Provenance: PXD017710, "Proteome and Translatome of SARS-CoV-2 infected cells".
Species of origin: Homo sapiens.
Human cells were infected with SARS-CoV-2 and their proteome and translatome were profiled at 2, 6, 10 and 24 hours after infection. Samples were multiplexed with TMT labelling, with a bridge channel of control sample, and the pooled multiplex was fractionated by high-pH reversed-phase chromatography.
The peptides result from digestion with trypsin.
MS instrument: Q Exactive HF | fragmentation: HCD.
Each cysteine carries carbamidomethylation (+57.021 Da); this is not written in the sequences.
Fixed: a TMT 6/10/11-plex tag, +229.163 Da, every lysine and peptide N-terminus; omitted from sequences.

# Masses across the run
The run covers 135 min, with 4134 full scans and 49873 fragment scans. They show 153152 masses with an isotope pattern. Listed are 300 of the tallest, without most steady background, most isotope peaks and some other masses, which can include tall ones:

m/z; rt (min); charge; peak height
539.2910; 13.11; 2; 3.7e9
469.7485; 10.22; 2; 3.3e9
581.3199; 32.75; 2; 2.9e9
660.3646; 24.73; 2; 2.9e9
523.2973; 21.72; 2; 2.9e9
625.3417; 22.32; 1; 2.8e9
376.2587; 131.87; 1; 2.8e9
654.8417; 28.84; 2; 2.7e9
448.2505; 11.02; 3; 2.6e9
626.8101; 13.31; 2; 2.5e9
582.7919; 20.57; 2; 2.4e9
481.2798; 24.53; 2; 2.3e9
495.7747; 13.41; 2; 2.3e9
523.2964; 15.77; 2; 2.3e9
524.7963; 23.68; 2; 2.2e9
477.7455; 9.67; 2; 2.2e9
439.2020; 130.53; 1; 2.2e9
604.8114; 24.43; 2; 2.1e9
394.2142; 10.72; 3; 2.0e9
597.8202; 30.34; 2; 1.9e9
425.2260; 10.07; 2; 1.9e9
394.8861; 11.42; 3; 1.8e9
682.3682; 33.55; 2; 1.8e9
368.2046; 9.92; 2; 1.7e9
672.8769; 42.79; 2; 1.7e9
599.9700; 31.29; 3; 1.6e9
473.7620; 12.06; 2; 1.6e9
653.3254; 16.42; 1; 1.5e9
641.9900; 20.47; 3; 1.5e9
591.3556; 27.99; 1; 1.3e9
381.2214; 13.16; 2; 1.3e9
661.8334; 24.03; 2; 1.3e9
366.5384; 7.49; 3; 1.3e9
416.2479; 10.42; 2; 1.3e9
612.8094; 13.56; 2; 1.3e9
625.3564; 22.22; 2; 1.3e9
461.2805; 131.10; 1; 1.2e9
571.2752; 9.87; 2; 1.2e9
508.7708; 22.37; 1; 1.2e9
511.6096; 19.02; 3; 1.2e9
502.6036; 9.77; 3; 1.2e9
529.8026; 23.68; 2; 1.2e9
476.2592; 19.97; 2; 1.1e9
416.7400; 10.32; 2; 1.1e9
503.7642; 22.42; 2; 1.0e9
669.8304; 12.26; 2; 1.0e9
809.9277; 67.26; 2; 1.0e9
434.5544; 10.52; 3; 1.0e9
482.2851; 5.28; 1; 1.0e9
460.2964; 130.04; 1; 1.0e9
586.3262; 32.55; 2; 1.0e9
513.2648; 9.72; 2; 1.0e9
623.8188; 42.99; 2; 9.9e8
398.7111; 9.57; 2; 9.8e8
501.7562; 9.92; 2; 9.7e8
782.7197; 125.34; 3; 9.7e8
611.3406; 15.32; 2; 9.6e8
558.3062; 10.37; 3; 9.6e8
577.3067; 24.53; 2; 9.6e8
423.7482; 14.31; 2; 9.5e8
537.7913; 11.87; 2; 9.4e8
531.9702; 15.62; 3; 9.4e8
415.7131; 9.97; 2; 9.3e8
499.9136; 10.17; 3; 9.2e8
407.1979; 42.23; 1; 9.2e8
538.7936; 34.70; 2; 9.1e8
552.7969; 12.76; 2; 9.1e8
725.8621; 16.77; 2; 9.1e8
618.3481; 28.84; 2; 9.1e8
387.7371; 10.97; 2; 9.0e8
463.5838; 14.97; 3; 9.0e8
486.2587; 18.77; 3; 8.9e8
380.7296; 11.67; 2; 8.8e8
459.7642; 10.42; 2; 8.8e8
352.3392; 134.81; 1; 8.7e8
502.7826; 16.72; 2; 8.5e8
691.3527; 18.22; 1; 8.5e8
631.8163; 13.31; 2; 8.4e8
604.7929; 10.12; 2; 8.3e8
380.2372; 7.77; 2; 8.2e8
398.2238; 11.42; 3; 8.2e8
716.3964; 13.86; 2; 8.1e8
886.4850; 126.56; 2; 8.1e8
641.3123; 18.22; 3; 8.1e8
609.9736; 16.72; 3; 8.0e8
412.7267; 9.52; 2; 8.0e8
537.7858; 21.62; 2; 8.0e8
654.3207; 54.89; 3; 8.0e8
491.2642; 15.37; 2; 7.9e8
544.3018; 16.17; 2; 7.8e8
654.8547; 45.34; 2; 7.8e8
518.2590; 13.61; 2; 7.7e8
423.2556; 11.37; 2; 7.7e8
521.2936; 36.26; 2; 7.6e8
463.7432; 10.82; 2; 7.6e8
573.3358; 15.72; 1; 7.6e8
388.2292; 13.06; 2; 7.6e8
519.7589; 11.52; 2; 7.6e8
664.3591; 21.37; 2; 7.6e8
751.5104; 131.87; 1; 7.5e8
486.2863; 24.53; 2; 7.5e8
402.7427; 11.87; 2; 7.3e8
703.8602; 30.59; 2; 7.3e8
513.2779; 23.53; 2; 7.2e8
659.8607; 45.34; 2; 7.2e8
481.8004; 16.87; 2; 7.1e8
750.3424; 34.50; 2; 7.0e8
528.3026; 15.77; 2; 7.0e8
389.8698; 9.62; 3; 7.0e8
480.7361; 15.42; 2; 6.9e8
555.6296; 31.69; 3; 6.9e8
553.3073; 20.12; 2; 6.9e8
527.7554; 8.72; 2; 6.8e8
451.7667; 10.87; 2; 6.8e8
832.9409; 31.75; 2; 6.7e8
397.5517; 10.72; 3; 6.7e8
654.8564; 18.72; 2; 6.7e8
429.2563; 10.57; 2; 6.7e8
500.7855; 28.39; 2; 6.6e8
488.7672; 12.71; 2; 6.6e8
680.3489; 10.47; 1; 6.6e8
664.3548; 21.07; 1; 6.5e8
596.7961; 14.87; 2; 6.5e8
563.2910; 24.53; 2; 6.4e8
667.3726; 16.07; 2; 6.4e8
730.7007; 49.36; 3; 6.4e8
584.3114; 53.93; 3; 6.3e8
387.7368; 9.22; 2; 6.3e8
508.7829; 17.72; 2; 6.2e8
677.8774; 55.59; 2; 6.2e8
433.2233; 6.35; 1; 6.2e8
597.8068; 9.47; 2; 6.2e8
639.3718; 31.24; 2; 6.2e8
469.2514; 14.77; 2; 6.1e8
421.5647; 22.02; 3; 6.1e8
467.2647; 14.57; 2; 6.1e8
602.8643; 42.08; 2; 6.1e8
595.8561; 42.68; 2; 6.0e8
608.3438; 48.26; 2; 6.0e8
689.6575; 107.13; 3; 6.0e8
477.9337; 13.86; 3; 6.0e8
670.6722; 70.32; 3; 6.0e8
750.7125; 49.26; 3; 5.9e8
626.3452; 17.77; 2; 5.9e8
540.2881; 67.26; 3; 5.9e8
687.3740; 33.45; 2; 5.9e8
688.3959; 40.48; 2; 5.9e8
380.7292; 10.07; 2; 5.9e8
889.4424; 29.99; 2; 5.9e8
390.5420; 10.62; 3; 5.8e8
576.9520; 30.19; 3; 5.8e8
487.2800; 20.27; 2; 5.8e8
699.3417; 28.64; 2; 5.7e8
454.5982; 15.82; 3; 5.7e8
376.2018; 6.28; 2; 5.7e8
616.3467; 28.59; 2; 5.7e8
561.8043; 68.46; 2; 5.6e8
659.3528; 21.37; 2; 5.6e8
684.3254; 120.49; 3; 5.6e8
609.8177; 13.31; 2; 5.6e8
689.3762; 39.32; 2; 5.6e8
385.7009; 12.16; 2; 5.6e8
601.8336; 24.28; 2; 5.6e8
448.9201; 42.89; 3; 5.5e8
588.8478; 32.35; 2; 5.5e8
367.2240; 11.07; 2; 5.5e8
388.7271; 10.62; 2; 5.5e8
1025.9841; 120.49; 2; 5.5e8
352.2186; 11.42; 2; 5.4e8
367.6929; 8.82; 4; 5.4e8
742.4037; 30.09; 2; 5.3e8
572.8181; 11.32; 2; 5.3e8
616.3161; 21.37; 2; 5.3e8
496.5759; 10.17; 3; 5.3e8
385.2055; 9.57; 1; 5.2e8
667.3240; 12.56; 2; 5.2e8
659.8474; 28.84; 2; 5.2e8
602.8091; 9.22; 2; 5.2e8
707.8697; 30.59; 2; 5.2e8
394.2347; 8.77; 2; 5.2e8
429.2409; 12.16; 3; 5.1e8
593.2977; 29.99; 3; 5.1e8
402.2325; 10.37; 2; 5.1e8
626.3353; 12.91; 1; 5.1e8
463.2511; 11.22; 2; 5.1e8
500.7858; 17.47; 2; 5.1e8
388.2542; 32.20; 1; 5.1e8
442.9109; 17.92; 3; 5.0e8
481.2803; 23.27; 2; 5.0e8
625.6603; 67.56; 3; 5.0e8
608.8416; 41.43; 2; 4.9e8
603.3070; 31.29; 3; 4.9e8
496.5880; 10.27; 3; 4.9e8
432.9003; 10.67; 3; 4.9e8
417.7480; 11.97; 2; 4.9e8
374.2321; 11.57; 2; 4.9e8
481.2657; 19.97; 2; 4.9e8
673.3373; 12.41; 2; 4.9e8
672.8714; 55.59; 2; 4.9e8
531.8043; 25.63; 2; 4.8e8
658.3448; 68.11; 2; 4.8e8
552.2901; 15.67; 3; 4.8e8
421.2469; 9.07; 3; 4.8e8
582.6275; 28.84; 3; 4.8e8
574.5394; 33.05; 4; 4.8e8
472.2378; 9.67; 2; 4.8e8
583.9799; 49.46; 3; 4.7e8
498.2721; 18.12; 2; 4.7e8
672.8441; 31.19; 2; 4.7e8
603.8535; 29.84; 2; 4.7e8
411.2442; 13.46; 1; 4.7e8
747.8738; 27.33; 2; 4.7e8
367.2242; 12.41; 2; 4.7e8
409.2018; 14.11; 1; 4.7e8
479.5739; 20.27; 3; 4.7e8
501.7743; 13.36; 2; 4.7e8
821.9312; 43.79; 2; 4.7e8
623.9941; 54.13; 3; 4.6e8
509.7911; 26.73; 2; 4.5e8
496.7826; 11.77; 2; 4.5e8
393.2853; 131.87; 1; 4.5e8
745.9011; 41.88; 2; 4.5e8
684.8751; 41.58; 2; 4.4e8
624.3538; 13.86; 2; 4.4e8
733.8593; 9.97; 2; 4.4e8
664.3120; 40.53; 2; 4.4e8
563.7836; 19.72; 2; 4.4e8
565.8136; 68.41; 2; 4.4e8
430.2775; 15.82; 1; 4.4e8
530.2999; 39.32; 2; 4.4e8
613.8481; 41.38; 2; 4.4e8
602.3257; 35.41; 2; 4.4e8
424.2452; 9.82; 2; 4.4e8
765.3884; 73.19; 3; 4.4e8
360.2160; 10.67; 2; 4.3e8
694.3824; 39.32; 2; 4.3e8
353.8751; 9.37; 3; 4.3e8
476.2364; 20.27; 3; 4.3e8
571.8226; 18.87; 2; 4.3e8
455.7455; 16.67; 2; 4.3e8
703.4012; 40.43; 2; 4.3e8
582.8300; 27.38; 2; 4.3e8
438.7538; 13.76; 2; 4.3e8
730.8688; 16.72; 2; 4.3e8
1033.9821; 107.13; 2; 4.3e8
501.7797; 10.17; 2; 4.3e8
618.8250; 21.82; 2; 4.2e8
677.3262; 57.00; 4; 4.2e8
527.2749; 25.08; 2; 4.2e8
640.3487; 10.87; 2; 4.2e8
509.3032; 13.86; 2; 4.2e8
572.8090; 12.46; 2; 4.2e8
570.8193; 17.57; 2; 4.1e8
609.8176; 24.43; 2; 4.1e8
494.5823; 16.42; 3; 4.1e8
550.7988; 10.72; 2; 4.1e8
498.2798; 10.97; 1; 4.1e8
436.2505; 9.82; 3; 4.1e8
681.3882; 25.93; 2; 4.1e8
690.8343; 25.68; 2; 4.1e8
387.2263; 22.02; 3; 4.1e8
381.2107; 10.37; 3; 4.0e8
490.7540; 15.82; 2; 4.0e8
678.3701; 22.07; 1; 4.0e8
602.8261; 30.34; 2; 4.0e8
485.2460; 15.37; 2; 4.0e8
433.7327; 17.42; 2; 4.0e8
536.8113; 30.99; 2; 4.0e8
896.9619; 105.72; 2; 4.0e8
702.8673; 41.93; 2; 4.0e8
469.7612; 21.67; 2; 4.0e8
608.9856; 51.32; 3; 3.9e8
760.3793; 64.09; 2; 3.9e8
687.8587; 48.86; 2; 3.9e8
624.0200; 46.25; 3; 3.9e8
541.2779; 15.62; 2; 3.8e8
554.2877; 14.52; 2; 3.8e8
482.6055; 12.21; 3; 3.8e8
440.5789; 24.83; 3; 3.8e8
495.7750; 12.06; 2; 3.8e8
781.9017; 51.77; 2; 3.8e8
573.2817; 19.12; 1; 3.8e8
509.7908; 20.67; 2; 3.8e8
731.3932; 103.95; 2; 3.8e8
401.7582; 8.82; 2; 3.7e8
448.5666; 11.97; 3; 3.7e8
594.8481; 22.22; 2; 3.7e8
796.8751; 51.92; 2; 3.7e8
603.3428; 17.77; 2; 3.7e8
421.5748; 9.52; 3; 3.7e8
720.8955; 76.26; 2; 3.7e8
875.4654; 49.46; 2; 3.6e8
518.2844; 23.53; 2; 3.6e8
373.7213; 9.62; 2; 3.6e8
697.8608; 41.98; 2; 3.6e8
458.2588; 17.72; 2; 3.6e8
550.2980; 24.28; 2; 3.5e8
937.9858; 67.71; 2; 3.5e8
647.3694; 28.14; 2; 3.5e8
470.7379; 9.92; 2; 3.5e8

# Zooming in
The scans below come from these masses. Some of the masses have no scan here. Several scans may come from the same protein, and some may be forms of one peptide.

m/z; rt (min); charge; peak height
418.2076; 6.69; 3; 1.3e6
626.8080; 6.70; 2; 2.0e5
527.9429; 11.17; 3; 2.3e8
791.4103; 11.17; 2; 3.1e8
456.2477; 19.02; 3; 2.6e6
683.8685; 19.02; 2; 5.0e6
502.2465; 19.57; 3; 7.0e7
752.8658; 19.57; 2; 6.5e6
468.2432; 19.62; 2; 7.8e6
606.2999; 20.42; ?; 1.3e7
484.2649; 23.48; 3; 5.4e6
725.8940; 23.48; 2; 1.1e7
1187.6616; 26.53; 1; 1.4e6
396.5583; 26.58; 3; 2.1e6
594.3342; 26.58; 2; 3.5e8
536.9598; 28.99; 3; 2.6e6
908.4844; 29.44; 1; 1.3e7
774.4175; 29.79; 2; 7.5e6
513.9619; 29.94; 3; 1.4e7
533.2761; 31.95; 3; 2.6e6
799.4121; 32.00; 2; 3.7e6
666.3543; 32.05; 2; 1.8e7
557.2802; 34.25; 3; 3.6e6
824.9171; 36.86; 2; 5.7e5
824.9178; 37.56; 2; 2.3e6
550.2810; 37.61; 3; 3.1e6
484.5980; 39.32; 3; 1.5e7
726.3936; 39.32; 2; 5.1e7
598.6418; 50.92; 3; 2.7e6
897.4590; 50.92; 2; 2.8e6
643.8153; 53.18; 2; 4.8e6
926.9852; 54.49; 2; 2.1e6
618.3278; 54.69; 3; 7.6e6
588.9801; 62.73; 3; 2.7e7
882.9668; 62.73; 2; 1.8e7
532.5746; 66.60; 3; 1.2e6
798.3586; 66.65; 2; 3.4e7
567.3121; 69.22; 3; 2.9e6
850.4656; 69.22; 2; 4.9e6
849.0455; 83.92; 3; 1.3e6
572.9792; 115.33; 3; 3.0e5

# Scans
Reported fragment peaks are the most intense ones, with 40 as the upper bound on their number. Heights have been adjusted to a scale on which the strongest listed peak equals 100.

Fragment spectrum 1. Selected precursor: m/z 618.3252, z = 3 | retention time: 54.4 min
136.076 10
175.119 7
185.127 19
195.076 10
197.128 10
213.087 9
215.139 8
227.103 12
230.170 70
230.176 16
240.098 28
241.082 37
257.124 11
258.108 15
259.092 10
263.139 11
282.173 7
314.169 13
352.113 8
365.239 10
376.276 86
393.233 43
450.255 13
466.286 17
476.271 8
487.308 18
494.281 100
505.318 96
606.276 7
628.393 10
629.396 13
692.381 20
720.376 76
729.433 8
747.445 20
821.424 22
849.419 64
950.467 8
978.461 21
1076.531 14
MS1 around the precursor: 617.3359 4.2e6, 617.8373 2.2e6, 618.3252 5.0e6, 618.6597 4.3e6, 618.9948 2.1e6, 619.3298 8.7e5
Fragment ions: 136.08 (immonium Y) | 227.10 (int PE) | 230.17 (tag ion) | 240.10 (int EQ-H2O) | 241.08 (int EE-H2O) | 258.11 (int EQ) | 259.09 (int EE) | 365.24 (a1+) | 376.28 (y1+) | 393.23 (b1+) | 466.29 (a2+) | 476.27 (b2-H2O+) | 487.31 (y2-H2O+) | 494.28 (b2+) | 505.32 (y2+) | 692.38 (a4+) | 720.38 (b4+) | 729.43 (y4-H2O+) | 747.45 (y4+) | 821.42 (a5+) | 849.42 (b5+) | 950.47 (a6+) | 978.46 (b6+)
Sequence: YTPEEEQELEK (confidence 0.99)
Source protein: Protein ITPRID2 (ITPRID2, P28290)

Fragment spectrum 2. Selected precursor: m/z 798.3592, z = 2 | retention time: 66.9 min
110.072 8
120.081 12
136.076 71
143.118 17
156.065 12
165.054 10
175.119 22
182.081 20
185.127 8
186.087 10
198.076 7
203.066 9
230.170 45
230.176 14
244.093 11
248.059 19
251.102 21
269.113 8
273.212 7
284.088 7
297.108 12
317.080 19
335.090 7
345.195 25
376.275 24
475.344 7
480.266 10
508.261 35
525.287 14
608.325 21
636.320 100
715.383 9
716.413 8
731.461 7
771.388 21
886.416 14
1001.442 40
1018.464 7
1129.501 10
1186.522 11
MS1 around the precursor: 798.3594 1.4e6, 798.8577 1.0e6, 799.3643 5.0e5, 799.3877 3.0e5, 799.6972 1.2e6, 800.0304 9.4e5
Fragment ions: 136.08 (immonium Y) | 182.08 (y1+) | 186.09 (int QG) | 203.07 (int SD) | 230.17 (tag ion) | 244.09 (int DQ) | 251.10 (int YS) | 297.11 (y2+) | 345.20 (b1+) | 480.27 (a2+) | 508.26 (b2+) | 608.33 (a3+) | 636.32 (b3+) | 886.42 (b5+) | 1001.44 (b6+) | 1129.50 (b7+) | 1186.52 (b8+)
Sequence: DYQYSDQGIDY (confidence 0.99)
Source protein: Calponin-3 (CNN3, Q15417)

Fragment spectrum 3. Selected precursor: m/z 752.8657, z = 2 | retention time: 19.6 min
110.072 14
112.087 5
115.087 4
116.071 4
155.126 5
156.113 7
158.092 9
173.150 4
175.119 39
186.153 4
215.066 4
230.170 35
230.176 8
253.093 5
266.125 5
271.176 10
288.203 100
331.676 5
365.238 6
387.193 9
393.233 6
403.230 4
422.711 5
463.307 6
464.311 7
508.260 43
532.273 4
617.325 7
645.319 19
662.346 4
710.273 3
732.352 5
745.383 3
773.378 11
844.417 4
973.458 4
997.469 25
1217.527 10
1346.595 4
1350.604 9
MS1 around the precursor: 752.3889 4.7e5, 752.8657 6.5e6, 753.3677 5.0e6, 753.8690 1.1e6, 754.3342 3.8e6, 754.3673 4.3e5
Fragment ions: 110.07 (immonium H) | 112.09 (immonium R-NH3) | 158.09 (y1-NH3+) | 175.12 (y1+) | 230.17 (tag ion) | 253.09 (int DH) | 266.13 (int HQ) | 271.18 (y2-NH3+) | 288.20 (y2+) | 365.24 (a1+) | 393.23 (b1+) | 403.23 (y3+) | 422.71 (b5++) | 508.26 (b2+) | 532.27 (y4+) | 617.33 (a3+) | 645.32 (b3+) | 732.35 (y6+) | 745.38 (a4+) | 773.38 (b4+) | 844.42 (b5+) | 973.46 (b6+) | 997.47 (y8+) | 1217.53 (b8+)
Sequence: YDHQAEEDLR (confidence 0.99)
Source protein: Calponin-3 (CNN3, Q15417)

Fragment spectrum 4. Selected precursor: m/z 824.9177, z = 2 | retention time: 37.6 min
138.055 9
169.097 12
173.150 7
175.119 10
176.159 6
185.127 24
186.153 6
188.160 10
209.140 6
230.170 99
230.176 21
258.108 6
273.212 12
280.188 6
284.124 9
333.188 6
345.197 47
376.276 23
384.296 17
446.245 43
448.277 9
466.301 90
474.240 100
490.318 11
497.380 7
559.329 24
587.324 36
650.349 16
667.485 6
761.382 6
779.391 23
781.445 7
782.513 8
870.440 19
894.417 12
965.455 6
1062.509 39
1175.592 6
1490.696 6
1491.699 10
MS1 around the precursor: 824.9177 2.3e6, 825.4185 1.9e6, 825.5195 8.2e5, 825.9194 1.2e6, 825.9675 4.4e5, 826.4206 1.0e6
Fragment ions: 169.10 (int PA) | 230.17 (tag ion) | 284.12 (int PAD) | 345.20 (b1+) | 376.28 (y1+) | 446.25 (a2+) | 474.24 (b2+) | 490.32 (y2+) | 559.33 (a3+) | 587.32 (b3+) | 650.35 (y3+) | 761.38 (y4-H2O+) | 779.39 (y4+) | 870.44 (b6+) | 894.42 (y5+) | 965.46 (y6+) | 1062.51 (y7+) | 1175.59 (y8+)
Sequence: DQ[Deamidated]LPADECNK (confidence 0.99)
Source protein: Stress-70 protein, mitochondrial (HSPA9, P38646)

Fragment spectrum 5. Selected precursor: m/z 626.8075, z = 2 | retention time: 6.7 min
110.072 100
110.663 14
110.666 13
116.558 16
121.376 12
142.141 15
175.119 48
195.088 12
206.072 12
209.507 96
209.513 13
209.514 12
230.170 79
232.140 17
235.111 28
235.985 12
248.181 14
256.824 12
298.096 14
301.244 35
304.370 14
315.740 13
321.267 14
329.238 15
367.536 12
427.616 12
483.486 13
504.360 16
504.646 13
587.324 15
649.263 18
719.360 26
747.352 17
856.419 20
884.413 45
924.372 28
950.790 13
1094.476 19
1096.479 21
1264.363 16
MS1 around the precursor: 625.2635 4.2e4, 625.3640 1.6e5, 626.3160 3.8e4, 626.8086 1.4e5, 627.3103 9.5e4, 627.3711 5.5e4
Fragment ions: 110.07 (immonium H) | 175.12 (y1+) | 230.17 (tag ion) | 232.14 (y2+) | 301.24 (a1+) | 329.24 (b1+) | 587.32 (b3+) | 649.26 (y5-NH3+) | 719.36 (a4+) | 747.35 (b4+) | 856.42 (a5+) | 884.41 (b5+) | 924.37 (y7+)
Sequence: VEECHHGR (confidence 0.99)
Source protein: Protein ITPRID2 (ITPRID2, P28290)

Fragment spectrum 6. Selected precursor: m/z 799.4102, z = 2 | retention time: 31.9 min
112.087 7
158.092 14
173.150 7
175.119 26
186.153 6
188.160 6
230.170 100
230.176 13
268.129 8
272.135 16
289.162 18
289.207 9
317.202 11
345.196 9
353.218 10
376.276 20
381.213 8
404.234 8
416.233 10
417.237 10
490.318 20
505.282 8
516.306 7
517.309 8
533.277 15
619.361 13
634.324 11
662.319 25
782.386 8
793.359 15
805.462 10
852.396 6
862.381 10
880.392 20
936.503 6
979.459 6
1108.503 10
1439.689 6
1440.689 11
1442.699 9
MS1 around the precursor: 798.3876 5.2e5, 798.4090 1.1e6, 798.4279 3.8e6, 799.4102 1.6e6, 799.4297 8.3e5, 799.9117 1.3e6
Fragment ions: 230.17 (tag ion) | 289.21 (a1+) | 317.20 (b1+) | 376.28 (y1+) | 404.23 (b2+) | 490.32 (y2+) | 505.28 (a3+) | 533.28 (b3+) | 619.36 (y3+) | 634.32 (a4+) | 662.32 (b4+) | 793.36 (b5+) | 805.46 (y5+) | 852.40 (a6+) | 862.38 (b6-H2O+) | 880.39 (b6+) | 936.50 (y6+) | 979.46 (b7+) | 1108.50 (b8+)
Sequence: SSEEMSVENK (confidence 0.99)
Source protein: Serine/threonine-protein phosphatase 4 regulatory subunit 1 (PPP4R1, Q8TF05)

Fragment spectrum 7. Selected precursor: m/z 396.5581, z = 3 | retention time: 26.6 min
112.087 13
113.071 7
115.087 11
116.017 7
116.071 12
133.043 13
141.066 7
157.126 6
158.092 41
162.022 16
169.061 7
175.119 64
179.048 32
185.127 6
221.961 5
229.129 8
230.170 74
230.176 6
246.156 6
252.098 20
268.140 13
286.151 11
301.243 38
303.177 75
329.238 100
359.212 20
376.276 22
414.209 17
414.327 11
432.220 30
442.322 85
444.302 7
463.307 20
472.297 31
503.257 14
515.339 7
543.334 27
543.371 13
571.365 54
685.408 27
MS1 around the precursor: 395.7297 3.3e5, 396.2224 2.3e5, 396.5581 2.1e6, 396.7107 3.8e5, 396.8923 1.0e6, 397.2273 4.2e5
Fragment ions: 112.09 (immonium R-NH3) | 158.09 (y1-NH3+) | 175.12 (y1+) | 229.13 (y2-NH3+) | 230.17 (tag ion) | 246.16 (y2+) | 286.15 (y3-NH3+) | 301.24 (a1+) | 303.18 (y3+) | 329.24 (b1+) | 414.21 (y4-H2O+) | 414.33 (a2+) | 432.22 (y4+) | 442.32 (b2+) | 503.26 (y5+) | 543.37 (a3+) | 571.37 (b3+) | 685.41 (b4+)
Sequence: VLENAEGAR (confidence 0.99)
Source protein: Stress-70 protein, mitochondrial (HSPA9, P38646)

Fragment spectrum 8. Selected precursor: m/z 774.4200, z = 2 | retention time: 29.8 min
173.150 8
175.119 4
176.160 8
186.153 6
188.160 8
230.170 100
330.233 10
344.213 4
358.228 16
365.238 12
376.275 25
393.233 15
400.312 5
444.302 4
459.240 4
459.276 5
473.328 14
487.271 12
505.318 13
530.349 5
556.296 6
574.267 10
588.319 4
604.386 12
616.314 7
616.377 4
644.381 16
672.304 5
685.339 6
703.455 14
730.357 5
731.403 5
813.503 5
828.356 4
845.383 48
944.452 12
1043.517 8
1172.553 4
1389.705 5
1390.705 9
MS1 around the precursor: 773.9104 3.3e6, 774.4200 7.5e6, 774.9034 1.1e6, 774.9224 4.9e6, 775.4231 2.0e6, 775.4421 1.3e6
Fragment ions: 230.17 (tag ion) | 330.23 (a1+) | 358.23 (b1+) | 376.28 (y1+) | 459.28 (a2+) | 487.27 (b2+) | 505.32 (y2+) | 588.32 (a3+) | 604.39 (y3+) | 616.31 (b3+) | 703.46 (y4+) | 730.36 (b4+) | 828.36 (b5-NH3+) | 845.38 (b5+) | 944.45 (b6+) | 1043.52 (b7+) | 1172.55 (b8+)
Sequence: QEENDVVEK (confidence 0.99)
Source protein: Sorting nexin-8 (SNX8, Q9Y5X2)

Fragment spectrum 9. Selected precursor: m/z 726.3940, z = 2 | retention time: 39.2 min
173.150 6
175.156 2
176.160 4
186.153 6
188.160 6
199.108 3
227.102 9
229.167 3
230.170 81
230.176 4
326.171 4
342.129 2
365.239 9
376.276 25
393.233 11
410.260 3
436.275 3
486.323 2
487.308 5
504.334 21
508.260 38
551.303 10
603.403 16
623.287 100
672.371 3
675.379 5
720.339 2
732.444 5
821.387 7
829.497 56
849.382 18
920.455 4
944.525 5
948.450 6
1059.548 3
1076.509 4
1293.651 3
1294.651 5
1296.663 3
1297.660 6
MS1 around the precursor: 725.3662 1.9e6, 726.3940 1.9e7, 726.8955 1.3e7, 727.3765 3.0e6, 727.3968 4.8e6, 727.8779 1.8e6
Fragment ions: 199.11 (int PE-CO) | 227.10 (int PE) | 230.17 (tag ion) | 326.17 (int PEV) | 342.13 (int DPE) | 365.24 (a1+) | 376.28 (y1+) | 393.23 (b1+) | 486.32 (y2-H2O+) | 487.31 (y2-NH3+) | 504.33 (y2+) | 508.26 (b2+) | 603.40 (y3+) | 623.29 (b3+) | 720.34 (b4+) | 732.44 (y4+) | 821.39 (a5+) | 829.50 (y5+) | 849.38 (b5+) | 920.46 (a6+) | 944.53 (y6+) | 948.45 (b6+) | 1059.55 (y7+) | 1076.51 (b7+)
Sequence: YDDPEVQK (confidence 0.99)
Source protein: Stress-70 protein, mitochondrial (HSPA9, P38646)

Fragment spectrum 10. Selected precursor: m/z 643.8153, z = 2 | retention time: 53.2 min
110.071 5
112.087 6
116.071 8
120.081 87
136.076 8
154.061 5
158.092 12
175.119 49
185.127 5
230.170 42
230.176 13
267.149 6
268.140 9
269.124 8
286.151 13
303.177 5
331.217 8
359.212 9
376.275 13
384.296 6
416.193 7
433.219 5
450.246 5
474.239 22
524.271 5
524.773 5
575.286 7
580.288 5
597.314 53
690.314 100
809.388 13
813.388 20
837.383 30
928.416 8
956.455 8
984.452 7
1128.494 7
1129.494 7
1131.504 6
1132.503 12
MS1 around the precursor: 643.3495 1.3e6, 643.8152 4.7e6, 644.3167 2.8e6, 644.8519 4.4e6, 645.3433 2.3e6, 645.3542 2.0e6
Fragment ions: 112.09 (immonium R-NH3) | 120.08 (immonium F) | 158.09 (y1-NH3+) | 175.12 (y1+) | 230.17 (tag ion) | 286.15 (y2-NH3+) | 303.18 (y2+) | 331.22 (a1+) | 359.21 (b1+) | 433.22 (y3-NH3+) | 450.25 (y3+) | 474.24 (b2+) | 575.29 (b3+) | 580.29 (y4-NH3+) | 597.31 (y4+) | 690.31 (b4+) | 809.39 (a5+) | 813.39 (y6+) | 837.38 (b5+) | 928.42 (y7+) | 956.46 (a6+) | 984.45 (b6+)
Sequence: EDTDFFQR (confidence 0.99)
Source protein: Complex I intermediate-associated protein 30, mitochondrial (NDUFAF1, Q9Y375)

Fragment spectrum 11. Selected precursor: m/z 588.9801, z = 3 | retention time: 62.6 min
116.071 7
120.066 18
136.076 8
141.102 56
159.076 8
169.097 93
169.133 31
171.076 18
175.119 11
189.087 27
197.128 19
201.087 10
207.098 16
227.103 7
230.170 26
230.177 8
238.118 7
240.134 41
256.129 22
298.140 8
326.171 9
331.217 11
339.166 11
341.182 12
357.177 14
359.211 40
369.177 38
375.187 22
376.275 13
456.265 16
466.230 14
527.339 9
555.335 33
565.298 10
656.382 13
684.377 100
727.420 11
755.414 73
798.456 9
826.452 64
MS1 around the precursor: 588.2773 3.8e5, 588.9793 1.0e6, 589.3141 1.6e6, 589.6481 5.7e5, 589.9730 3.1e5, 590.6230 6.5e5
Fragment ions: 120.07 (y1+) | 141.10 (int AP-CO) | 159.08 (int AS) | 169.10 (int AP) | 169.13 (int PV-CO) | 189.09 (y2-H2O+) | 197.13 (int PV) | 201.09 (int EA) | 207.10 (y2+) | 227.10 (int EP) | 230.17 (tag ion) | 238.12 (int PAS-H2O) | 240.13 (int AAP) | 256.13 (int PAS) | 298.14 (int AEP) | 326.17 (int PVE) | 331.22 (a1+) | 357.18 (y4-H2O+) | 359.21 (b1+) | 369.18 (int EAAP) | 375.19 (y4+) | 456.27 (b2+) | 466.23 (int PAAEP) | 527.34 (a3+) | 555.34 (b3+) | 565.30 (int PVEAAP) | 656.38 (a4+) | 684.38 (b4+) | 727.42 (a5+) | 755.41 (b5+) | 798.46 (a6+) | 826.45 (b6+)
Sequence: EPVEAAPAAEPVPAST (confidence 0.99)
Source protein: ATP-dependent Clp protease proteolytic subunit, mitochondrial (CLPP, Q16740)

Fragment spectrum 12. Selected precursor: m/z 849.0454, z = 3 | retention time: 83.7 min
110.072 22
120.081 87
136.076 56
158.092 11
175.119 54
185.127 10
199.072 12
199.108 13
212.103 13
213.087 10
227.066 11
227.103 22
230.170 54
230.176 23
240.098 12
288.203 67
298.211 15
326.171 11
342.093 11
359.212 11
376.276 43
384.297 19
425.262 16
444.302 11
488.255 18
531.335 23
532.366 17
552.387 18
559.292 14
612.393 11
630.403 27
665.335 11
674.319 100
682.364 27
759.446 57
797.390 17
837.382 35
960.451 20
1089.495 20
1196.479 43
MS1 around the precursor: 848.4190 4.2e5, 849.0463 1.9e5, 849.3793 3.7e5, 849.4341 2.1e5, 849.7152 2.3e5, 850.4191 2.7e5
Fragment ions: 110.07 (immonium H) | 120.08 (immonium F) | 136.08 (immonium Y) | 158.09 (y1-NH3+) | 175.12 (y1+) | 230.17 (tag ion) | 288.20 (y2+) | 359.21 (b1+) | 425.26 (y3+) | 488.26 (b2+) | 559.29 (b3+) | 665.34 (y5-NH3+) | 674.32 (b4+) | 682.36 (y5+) | 797.39 (y6+) | 837.38 (b5+) | 960.45 (y7+) | 1089.50 (y8+) | 1196.48 (b8+)
Sequence: EEADYEDDFLEYDQEHIR (confidence 0.99)
Source protein: Endoribonuclease Dicer (DICER1, Q9UPY3)

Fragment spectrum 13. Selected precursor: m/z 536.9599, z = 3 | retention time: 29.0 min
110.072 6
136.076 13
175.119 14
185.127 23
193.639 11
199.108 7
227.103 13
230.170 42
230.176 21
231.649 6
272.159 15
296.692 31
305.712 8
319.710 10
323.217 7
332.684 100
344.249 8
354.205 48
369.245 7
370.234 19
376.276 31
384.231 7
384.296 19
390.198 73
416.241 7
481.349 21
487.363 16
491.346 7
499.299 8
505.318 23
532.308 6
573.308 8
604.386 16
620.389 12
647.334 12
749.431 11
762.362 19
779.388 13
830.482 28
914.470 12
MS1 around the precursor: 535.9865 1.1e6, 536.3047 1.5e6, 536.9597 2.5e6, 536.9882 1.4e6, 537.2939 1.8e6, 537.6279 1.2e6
Fragment ions: 136.08 (immonium Y) | 193.64 (b1++) | 199.11 (int PE-CO) | 227.10 (int PE) | 230.17 (tag ion) | 332.68 (b3++) | 376.28 (y1+) | 390.20 (b4++) | 505.32 (y2+) | 532.31 (b2-NH3+) | 604.39 (y3+) | 647.33 (b3-NH3+) | 762.36 (b4-NH3+) | 779.39 (b4+) | 830.48 (y5+)
Sequence: RYDDPEVQ[Deamidated]K (confidence 0.99)
Source protein: Stress-70 protein, mitochondrial (HSPA9, P38646)

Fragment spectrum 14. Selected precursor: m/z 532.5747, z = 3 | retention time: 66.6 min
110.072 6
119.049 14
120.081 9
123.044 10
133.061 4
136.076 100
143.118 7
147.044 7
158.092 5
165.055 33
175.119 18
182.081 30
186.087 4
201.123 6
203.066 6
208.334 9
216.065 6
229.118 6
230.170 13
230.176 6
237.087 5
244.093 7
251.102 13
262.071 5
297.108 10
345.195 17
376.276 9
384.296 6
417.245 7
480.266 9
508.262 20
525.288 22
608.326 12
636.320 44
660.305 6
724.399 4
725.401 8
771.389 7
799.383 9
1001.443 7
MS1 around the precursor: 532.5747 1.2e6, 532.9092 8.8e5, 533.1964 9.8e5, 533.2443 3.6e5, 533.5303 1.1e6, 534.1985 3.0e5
Same neutral mass as scan 2, at another charge and at about the same time. The peaks in common include scan 2's b1+, b2+, b3+, b6+, y1+ and y2+.
Fragment ions: 136.08 (immonium Y) | 158.09 (int QG-CO) | 182.08 (y1+) | 186.09 (int QG) | 201.12 (int ID-CO) | 203.07 (int SD) | 229.12 (int ID) | 230.17 (tag ion) | 244.09 (int DQ) | 251.10 (int YS) | 297.11 (y2+) | 345.20 (b1+) | 480.27 (a2+) | 508.26 (b2+) | 608.33 (a3+) | 636.32 (b3+) | 771.39 (a4+) | 799.38 (b4+) | 1001.44 (b6+)
Sequence: DYQYSDQGIDY (confidence 0.99)
Source protein: Calponin-3 (CNN3, Q15417)

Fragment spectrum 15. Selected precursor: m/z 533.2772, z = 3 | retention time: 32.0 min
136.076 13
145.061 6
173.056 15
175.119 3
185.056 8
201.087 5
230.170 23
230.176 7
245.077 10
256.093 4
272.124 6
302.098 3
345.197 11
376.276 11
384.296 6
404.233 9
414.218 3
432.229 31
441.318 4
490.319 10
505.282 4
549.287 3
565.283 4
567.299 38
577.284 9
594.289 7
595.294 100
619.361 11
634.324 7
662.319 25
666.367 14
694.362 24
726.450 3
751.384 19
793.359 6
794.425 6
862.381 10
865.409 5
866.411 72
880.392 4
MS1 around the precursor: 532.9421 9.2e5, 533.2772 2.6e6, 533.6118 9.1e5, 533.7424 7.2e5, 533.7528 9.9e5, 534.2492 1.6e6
The same neutral mass as scan 6, in a different charge state and at about the same time. The peaks in common include scan 6's b2+, b4+, b5+, b6+, y1+, y2+ and y3+.
Fragment ions: 230.17 (tag ion) | 376.28 (y1+) | 404.23 (b2+) | 490.32 (y2+) | 505.28 (a3+) | 619.36 (y3+) | 634.32 (a4+) | 662.32 (b4+) | 793.36 (b5+) | 862.38 (b6-H2O+) | 880.39 (b6+)
Sequence: SSEEMSVENK (confidence 0.99)
Source protein: Serine/threonine-protein phosphatase 4 regulatory subunit 1 (PPP4R1, Q8TF05)

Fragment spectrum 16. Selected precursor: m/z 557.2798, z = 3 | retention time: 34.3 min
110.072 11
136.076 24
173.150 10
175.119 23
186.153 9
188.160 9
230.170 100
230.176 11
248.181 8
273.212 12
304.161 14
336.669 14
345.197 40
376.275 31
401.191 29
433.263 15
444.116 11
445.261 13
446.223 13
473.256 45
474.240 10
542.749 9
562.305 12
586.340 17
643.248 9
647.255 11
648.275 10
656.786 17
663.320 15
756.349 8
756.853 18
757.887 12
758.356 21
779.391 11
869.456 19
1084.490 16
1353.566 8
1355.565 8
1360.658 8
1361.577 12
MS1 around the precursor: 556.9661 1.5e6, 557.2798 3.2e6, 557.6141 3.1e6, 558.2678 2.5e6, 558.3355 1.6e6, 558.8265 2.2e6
Fragment ions: 230.17 (tag ion) | 345.20 (b1+) | 376.28 (y1+) | 401.19 (y4++) | 445.26 (a2+) | 473.26 (b2+) | 542.75 (y7++) | 586.34 (b3+) | 663.32 (y9++) | 869.46 (b6+) | 1084.49 (y7+)
Sequence: DQLPADECNK and a sodium ion in place of a proton (+21.982 Da), position not fixed by the fragments (confidence 0.90)
Source protein: Stress-70 protein, mitochondrial (HSPA9, P38646)

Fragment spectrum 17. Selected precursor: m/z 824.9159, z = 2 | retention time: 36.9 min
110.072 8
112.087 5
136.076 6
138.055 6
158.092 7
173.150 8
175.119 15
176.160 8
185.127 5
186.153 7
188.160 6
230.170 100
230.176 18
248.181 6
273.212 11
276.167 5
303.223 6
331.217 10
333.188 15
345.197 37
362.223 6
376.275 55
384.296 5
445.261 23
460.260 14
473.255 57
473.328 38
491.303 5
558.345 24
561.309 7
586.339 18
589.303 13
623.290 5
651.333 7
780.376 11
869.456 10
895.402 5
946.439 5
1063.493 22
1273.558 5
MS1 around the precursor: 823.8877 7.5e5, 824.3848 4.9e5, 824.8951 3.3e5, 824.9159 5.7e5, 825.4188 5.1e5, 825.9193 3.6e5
Against scan 16, the neutral mass is about 21.00 Da lighter. Shared peaks include that scan's b1+, b2+, b3+, b6+ and y1+. Shifted by that mass: scan 16's y7+ to 1063.49.
Fragment ions: 230.17 (tag ion) | 345.20 (b1+) | 376.28 (y1+) | 445.26 (a2+) | 473.26 (b2+) | 491.30 (y2+) | 558.35 (a3+) | 586.34 (b3+) | 651.33 (y3+) | 780.38 (y4+) | 869.46 (b6+) | 895.40 (y5+) | 1063.49 (y7+) | 1273.56 (b9+)
Sequence: DQLPADECN[Deamidated]K (confidence 0.99)
Source protein: Stress-70 protein, mitochondrial (HSPA9, P38646)

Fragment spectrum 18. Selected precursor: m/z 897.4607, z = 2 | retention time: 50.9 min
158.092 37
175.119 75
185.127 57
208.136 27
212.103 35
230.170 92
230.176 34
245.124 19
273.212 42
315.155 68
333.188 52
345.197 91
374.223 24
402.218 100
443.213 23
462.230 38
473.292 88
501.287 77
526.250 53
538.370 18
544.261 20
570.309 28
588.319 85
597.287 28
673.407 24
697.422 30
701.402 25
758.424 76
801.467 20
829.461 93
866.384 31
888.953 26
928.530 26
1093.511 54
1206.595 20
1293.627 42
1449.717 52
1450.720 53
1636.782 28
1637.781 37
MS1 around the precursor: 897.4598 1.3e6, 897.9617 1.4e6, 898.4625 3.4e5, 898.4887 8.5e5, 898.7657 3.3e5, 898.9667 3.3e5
Fragment ions: 158.09 (y1-NH3+) | 175.12 (y1+) | 230.17 (tag ion) | 245.12 (y2-NH3+) | 333.19 (y3+) | 345.20 (b1+) | 374.22 (a2+) | 402.22 (b2+) | 462.23 (y4+) | 473.29 (a3+) | 501.29 (b3+) | 570.31 (b4-H2O+) | 588.32 (b4+) | 673.41 (a5+) | 701.40 (b5+) | 758.42 (b6+) | 801.47 (a7+) | 829.46 (b7+) | 866.38 (y8+) | 928.53 (b8+) | 1093.51 (y11+) | 1206.60 (y12+) | 1293.63 (y13+) | 1449.72 (y15+) | 1450.72 (y15+ isotope)
Sequence: DGVSLGAVSSTEEASR (confidence 0.99)
Source protein: Small integral membrane protein 1 (SMIM1, B2RUZ4)

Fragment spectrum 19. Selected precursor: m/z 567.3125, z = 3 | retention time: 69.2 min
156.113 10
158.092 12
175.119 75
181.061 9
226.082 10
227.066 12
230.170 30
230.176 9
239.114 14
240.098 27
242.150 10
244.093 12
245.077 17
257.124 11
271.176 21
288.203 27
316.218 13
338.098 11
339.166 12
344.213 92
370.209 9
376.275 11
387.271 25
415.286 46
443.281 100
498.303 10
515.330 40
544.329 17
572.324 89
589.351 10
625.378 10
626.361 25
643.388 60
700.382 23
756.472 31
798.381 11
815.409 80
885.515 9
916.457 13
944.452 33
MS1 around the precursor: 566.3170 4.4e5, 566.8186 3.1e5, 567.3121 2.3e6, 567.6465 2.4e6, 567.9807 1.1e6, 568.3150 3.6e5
Fragment ions: 158.09 (y1-NH3+) | 175.12 (y1+) | 227.07 (int DE-H2O) | 230.17 (tag ion) | 242.15 (int LQ) | 244.09 (int QD) | 245.08 (int DE) | 257.12 (int QQ) | 271.18 (y2-NH3+) | 288.20 (y2+) | 316.22 (a1+) | 344.21 (b1+) | 370.21 (int LQQ) | 387.27 (y3+) | 415.29 (a2+) | 443.28 (b2+) | 498.30 (y4-NH3+) | 515.33 (y4+) | 544.33 (a3+) | 572.32 (b3+) | 626.36 (y5-NH3+) | 643.39 (y5+) | 700.38 (b4+) | 756.47 (y6+) | 798.38 (b5-NH3+) | 815.41 (b5+) | 885.52 (y7+) | 916.46 (a6+) | 944.45 (b6+)
Sequence: NVEQDELQQVIR (confidence 0.99)
Source protein: Protein ITPRID2 (ITPRID2, P28290)

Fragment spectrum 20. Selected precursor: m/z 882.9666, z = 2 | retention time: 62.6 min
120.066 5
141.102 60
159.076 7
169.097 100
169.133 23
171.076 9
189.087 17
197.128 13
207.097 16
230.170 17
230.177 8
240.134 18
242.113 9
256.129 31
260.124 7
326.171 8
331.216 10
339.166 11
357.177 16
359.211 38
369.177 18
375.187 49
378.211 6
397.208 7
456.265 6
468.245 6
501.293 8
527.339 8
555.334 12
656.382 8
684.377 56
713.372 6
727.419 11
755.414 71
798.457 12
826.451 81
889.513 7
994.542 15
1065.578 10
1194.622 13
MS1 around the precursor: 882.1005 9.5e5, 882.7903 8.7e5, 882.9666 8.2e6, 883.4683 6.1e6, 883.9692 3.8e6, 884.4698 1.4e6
Same neutral mass as scan 11, at another charge and at about the same time. Shared peaks include that scan's b2+, b3+, b4+, b5+, b6+, y1+, y2+ and y4+.
Fragment ions: 120.07 (y1+) | 141.10 (int AP-CO) | 159.08 (int AS) | 169.10 (int AP) | 169.13 (int PV-CO) | 189.09 (y2-H2O+) | 197.13 (int PV) | 207.10 (y2+) | 230.17 (tag ion) | 240.13 (int AAP) | 256.13 (int PAS) | 260.12 (y3-H2O+) | 326.17 (int PVE) | 331.22 (a1+) | 357.18 (y4-H2O+) | 359.21 (b1+) | 369.18 (int EAAP) | 375.19 (y4+) | 397.21 (int PVEA) | 456.27 (b2+) | 468.25 (int PVEAA) | 527.34 (a3+) | 555.33 (b3+) | 656.38 (a4+) | 684.38 (b4+) | 727.42 (a5+) | 755.41 (b5+) | 798.46 (a6+) | 826.45 (b6+) | 994.54 (b8+) | 1065.58 (b9+) | 1194.62 (b10+)
Sequence: EPVEAAPAAEPVPAST (confidence 0.99)
Source protein: ATP-dependent Clp protease proteolytic subunit, mitochondrial (CLPP, Q16740)

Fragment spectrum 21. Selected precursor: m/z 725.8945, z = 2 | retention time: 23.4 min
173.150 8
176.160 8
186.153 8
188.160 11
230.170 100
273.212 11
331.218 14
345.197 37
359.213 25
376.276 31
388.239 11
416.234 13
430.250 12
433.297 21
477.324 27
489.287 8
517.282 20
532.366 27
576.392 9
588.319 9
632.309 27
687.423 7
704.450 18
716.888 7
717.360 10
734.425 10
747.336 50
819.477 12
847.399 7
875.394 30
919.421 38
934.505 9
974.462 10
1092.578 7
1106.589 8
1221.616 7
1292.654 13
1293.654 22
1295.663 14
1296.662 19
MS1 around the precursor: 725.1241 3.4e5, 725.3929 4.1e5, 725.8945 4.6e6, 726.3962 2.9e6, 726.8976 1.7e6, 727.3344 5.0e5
Fragment ions: 230.17 (tag ion) | 331.22 (a1+) | 359.21 (b1+) | 376.28 (y1+) | 430.25 (b2+) | 433.30 (y2+) | 489.29 (a3+) | 517.28 (b3+) | 532.37 (y3+) | 588.32 (b4+) | 716.89 (prec-H2O++) | 717.36 (b5+) | 734.43 (y5+) | 919.42 (b7+) | 934.51 (y7+) | 1092.58 (y9+)
Sequence: EASAESDVGK (confidence 0.99)
Source protein: Protein ITPRID2 (ITPRID2, P28290)

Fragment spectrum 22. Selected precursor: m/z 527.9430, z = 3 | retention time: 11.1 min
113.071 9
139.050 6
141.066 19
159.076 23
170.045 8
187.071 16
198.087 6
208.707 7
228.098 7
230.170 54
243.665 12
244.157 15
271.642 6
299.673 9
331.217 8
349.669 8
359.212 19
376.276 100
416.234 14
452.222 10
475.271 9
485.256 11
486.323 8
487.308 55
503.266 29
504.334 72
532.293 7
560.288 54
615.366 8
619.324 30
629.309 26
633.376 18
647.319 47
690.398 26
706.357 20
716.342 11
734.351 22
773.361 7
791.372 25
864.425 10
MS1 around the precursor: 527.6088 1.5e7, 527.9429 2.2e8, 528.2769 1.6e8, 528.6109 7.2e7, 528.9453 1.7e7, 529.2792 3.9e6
Fragment ions: 141.07 (int GT-H2O) | 159.08 (int GT) | 187.07 (int GE) | 230.17 (tag ion) | 244.16 (y2-NH3++) | 331.22 (a1+) | 359.21 (b1+) | 376.28 (y1+) | 416.23 (b2+) | 475.27 (a3+) | 485.26 (b3-H2O+) | 486.32 (y2-H2O+) | 487.31 (y2-NH3+) | 503.27 (b3+) | 504.33 (y2+) | 532.29 (a4+) | 560.29 (b4+) | 615.37 (y3-H2O+) | 619.32 (a5+) | 629.31 (b5-H2O+) | 633.38 (y3+) | 647.32 (b5+) | 690.40 (y4+) | 706.36 (a6+) | 716.34 (b6-H2O+) | 734.35 (b6+) | 773.36 (b7-H2O+) | 791.37 (b7+)
Sequence: EGSGSSGTGEQK (confidence 0.99)
Source protein: Stress-70 protein, mitochondrial (HSPA9, P38646)

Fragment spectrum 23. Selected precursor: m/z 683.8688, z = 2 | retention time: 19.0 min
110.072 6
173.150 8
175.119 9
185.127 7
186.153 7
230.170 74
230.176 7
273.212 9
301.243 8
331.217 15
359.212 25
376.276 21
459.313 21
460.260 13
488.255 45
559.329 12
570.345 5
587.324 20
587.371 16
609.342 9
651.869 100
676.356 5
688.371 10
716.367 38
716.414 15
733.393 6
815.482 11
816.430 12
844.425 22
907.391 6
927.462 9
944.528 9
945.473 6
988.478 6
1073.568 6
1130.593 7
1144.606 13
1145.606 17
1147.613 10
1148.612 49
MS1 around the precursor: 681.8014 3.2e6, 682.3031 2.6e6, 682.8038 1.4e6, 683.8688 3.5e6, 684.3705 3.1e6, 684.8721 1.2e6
Fragment ions: 230.17 (tag ion) | 331.22 (a1+) | 359.21 (b1+) | 376.28 (y1+) | 459.31 (y2-CH4SO+) | 460.26 (a2+) | 488.26 (b2+) | 559.33 (a3+) | 587.32 (b3+) | 587.37 (y3-CH4SO+) | 651.87 (prec-CH4SO++) | 688.37 (a4+) | 716.37 (b4+) | 716.41 (y4-CH4SO+) | 815.48 (y5-CH4SO+) | 816.43 (a5+) | 844.43 (b5+) | 927.46 (b6-CH4SO+) | 944.53 (y6-CH4SO+)
Sequence: EEVEQM[Oxidation]K (confidence 0.99)
Source protein: Hsp70-binding protein 1 (HSPBP1, Q9NZL4)

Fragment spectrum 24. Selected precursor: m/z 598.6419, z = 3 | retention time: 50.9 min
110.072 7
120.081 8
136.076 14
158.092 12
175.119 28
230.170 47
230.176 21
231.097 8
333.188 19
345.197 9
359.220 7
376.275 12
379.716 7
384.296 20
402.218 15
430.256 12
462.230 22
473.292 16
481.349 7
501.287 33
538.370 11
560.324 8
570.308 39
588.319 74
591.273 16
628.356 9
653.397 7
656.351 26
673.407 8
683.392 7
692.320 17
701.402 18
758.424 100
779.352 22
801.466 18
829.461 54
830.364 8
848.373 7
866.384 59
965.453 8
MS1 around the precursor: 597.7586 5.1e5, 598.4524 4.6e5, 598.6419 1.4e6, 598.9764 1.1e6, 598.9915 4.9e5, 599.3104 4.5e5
Same neutral mass as scan 18, at another charge and at about the same time. The peaks in common include that scan's b4+, b5+, b6+, b7+, y1+, y3+, y4+ and y8+.
Fragment ions: 158.09 (y1-NH3+) | 175.12 (y1+) | 230.17 (tag ion) | 231.10 (int TE) | 333.19 (y3+) | 345.20 (b1+) | 402.22 (b2+) | 462.23 (y4+) | 473.29 (a3+) | 501.29 (b3+) | 560.32 (a4+) | 570.31 (b4-H2O+) | 588.32 (b4+) | 591.27 (y5+) | 673.41 (a5+) | 683.39 (b5-H2O+) | 692.32 (y6+) | 701.40 (b5+) | 758.42 (b6+) | 779.35 (y7+) | 801.47 (a7+) | 829.46 (b7+) | 848.37 (y8-H2O+) | 866.38 (y8+) | 965.45 (y9+)
Sequence: DGVSLGAVSSTEEASR (confidence 0.99)
Source protein: Small integral membrane protein 1 (SMIM1, B2RUZ4)

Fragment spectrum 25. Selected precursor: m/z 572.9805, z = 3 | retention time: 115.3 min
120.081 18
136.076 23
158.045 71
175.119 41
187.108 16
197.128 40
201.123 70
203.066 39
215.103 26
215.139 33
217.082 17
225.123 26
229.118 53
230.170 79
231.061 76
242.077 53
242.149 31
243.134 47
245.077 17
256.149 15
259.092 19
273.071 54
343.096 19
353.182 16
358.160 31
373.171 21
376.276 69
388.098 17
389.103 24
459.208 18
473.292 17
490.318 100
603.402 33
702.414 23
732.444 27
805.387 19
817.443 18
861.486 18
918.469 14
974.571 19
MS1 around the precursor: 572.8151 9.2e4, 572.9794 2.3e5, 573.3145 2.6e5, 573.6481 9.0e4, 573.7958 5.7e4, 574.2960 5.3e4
Fragment ions: none
Sequence: unknown

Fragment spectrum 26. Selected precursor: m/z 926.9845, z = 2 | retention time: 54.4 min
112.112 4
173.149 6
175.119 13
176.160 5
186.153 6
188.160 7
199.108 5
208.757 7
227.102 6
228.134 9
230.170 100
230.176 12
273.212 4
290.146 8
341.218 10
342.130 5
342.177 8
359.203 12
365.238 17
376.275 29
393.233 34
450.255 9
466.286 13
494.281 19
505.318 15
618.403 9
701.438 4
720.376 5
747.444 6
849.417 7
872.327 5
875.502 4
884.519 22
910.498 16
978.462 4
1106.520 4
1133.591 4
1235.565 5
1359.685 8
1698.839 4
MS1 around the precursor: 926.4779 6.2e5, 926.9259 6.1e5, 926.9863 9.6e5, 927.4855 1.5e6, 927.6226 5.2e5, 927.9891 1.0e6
Same neutral mass as scan 1, at another charge and at about the same time. Recurring here: that scan's b1+, b2+, b4+, b5+, b6+, y1+, y2+ and y4+.
Fragment ions: 230.17 (tag ion) | 365.24 (a1+) | 376.28 (y1+) | 393.23 (b1+) | 466.29 (a2+) | 494.28 (b2+) | 505.32 (y2+) | 618.40 (y3+) | 720.38 (b4+) | 747.44 (y4+) | 849.42 (b5+) | 875.50 (y5+) | 978.46 (b6+) | 1106.52 (b7+) | 1133.59 (y7+) | 1235.57 (b8+) | 1359.69 (y9+)
Sequence: YTPEEEQELEK (confidence 0.99)
Source protein: Protein ITPRID2 (ITPRID2, P28290)

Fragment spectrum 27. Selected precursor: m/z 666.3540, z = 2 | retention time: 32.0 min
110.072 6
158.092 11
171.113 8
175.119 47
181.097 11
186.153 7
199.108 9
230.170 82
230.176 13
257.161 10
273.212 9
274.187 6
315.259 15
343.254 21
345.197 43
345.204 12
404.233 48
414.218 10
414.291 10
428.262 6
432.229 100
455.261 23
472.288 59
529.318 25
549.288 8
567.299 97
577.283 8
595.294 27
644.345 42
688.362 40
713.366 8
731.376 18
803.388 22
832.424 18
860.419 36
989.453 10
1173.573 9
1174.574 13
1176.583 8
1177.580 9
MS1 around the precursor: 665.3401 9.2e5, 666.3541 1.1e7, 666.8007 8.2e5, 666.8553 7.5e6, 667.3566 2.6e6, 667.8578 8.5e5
Fragment ions: 158.09 (y1-NH3+) | 171.11 (int PT-CO) | 175.12 (y1+) | 181.10 (int PT-H2O) | 199.11 (int PT) | 230.17 (tag ion) | 257.16 (y2-NH3+) | 274.19 (y2+) | 315.26 (a1+) | 343.25 (b1+) | 414.29 (b2+) | 455.26 (y4-NH3+) | 472.29 (y4+) | 529.32 (b3+) | 644.35 (b4+) | 688.36 (y6+) | 713.37 (b5-H2O+) | 731.38 (b5+) | 803.39 (y7+) | 832.42 (a6+) | 860.42 (b6+) | 989.45 (y9+)
Sequence: LADDSEPTVR (confidence 0.99)
Source protein: Serine/threonine-protein phosphatase 4 regulatory subunit 1 (PPP4R1, Q8TF05)

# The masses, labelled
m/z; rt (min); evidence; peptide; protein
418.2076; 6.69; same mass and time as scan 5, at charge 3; VEECHHGR; ITPRID2
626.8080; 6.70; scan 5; VEECHHGR; ITPRID2
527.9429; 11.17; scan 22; EGSGSSGTGEQK; HSPA9
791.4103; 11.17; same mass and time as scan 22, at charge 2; EGSGSSGTGEQK; HSPA9
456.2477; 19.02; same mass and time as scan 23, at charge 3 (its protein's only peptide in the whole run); EEVEQM[Oxidation]K; HSPBP1 (rests on one peptide)
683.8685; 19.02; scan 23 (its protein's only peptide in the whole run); EEVEQM[Oxidation]K; HSPBP1 (rests on one peptide)
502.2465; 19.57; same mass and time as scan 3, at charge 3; YDHQAEEDLR; CNN3
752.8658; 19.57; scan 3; YDHQAEEDLR; CNN3
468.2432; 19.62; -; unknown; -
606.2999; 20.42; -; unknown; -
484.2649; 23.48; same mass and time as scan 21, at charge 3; EASAESDVGK; ITPRID2
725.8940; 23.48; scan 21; EASAESDVGK; ITPRID2
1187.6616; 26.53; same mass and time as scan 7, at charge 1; VLENAEGAR; HSPA9
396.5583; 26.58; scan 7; VLENAEGAR; HSPA9
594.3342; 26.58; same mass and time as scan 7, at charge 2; VLENAEGAR; HSPA9
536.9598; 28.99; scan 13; RYDDPEVQ[Deamidated]K; HSPA9
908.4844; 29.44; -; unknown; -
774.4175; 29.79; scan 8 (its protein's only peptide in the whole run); QEENDVVEK; SNX8 (rests on one peptide)
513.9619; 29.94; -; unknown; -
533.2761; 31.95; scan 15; SSEEMSVENK; PPP4R1
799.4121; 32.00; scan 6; SSEEMSVENK; PPP4R1
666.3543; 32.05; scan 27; LADDSEPTVR; PPP4R1
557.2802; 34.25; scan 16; DQLPADECNK + a sodium ion in place of a proton (+21.982 Da) (site open); HSPA9
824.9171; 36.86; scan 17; DQLPADECN[Deamidated]K; HSPA9
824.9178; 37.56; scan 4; DQ[Deamidated]LPADECNK; HSPA9
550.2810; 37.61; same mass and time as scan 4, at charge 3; DQ[Deamidated]LPADECNK; HSPA9
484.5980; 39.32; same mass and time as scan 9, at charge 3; YDDPEVQK; HSPA9
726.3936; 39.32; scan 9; YDDPEVQK; HSPA9
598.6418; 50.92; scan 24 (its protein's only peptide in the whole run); DGVSLGAVSSTEEASR; SMIM1 (rests on one peptide)
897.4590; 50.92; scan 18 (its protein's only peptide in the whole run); DGVSLGAVSSTEEASR; SMIM1 (rests on one peptide)
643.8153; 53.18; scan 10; EDTDFFQR; NDUFAF1
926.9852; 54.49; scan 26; YTPEEEQELEK; ITPRID2
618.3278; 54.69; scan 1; YTPEEEQELEK; ITPRID2
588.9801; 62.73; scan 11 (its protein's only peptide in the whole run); EPVEAAPAAEPVPAST; CLPP (rests on one peptide)
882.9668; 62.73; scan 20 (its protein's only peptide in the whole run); EPVEAAPAAEPVPAST; CLPP (rests on one peptide)
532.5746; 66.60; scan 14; DYQYSDQGIDY; CNN3
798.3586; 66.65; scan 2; DYQYSDQGIDY; CNN3
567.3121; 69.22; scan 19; NVEQDELQQVIR; ITPRID2
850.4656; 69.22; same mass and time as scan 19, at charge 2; NVEQDELQQVIR; ITPRID2
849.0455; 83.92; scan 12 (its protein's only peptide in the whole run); EEADYEDDFLEYDQEHIR; DICER1 (rests on one peptide)
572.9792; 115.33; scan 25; unknown; -

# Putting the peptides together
- Scans 1, 5, 19, 21 and 26: 4 peptides of Protein ITPRID2 (ITPRID2, P28290). These scans cover residues 639-648, 775-785, 820-827 and 1213-1224 of its 1259 residues.
- Scans 2, 3 and 14: 2 peptides of Calponin-3 (CNN3, Q15417). These scans cover residues 24-33 and 319-329 of its 329 residues.
- Scans 4, 7, 9, 13, 16, 17 and 22: 5 peptides of Stress-70 protein, mitochondrial (HSPA9, P38646). These scans cover residues 77-85, 127-135, 601-610 and 660-671 of its 679 residues.
- Scans 6, 15 and 27: 2 peptides of Serine/threonine-protein phosphatase 4 regulatory subunit 1 (PPP4R1, Q8TF05). These scans cover residues 94-103 and 338-347 of its 950 residues.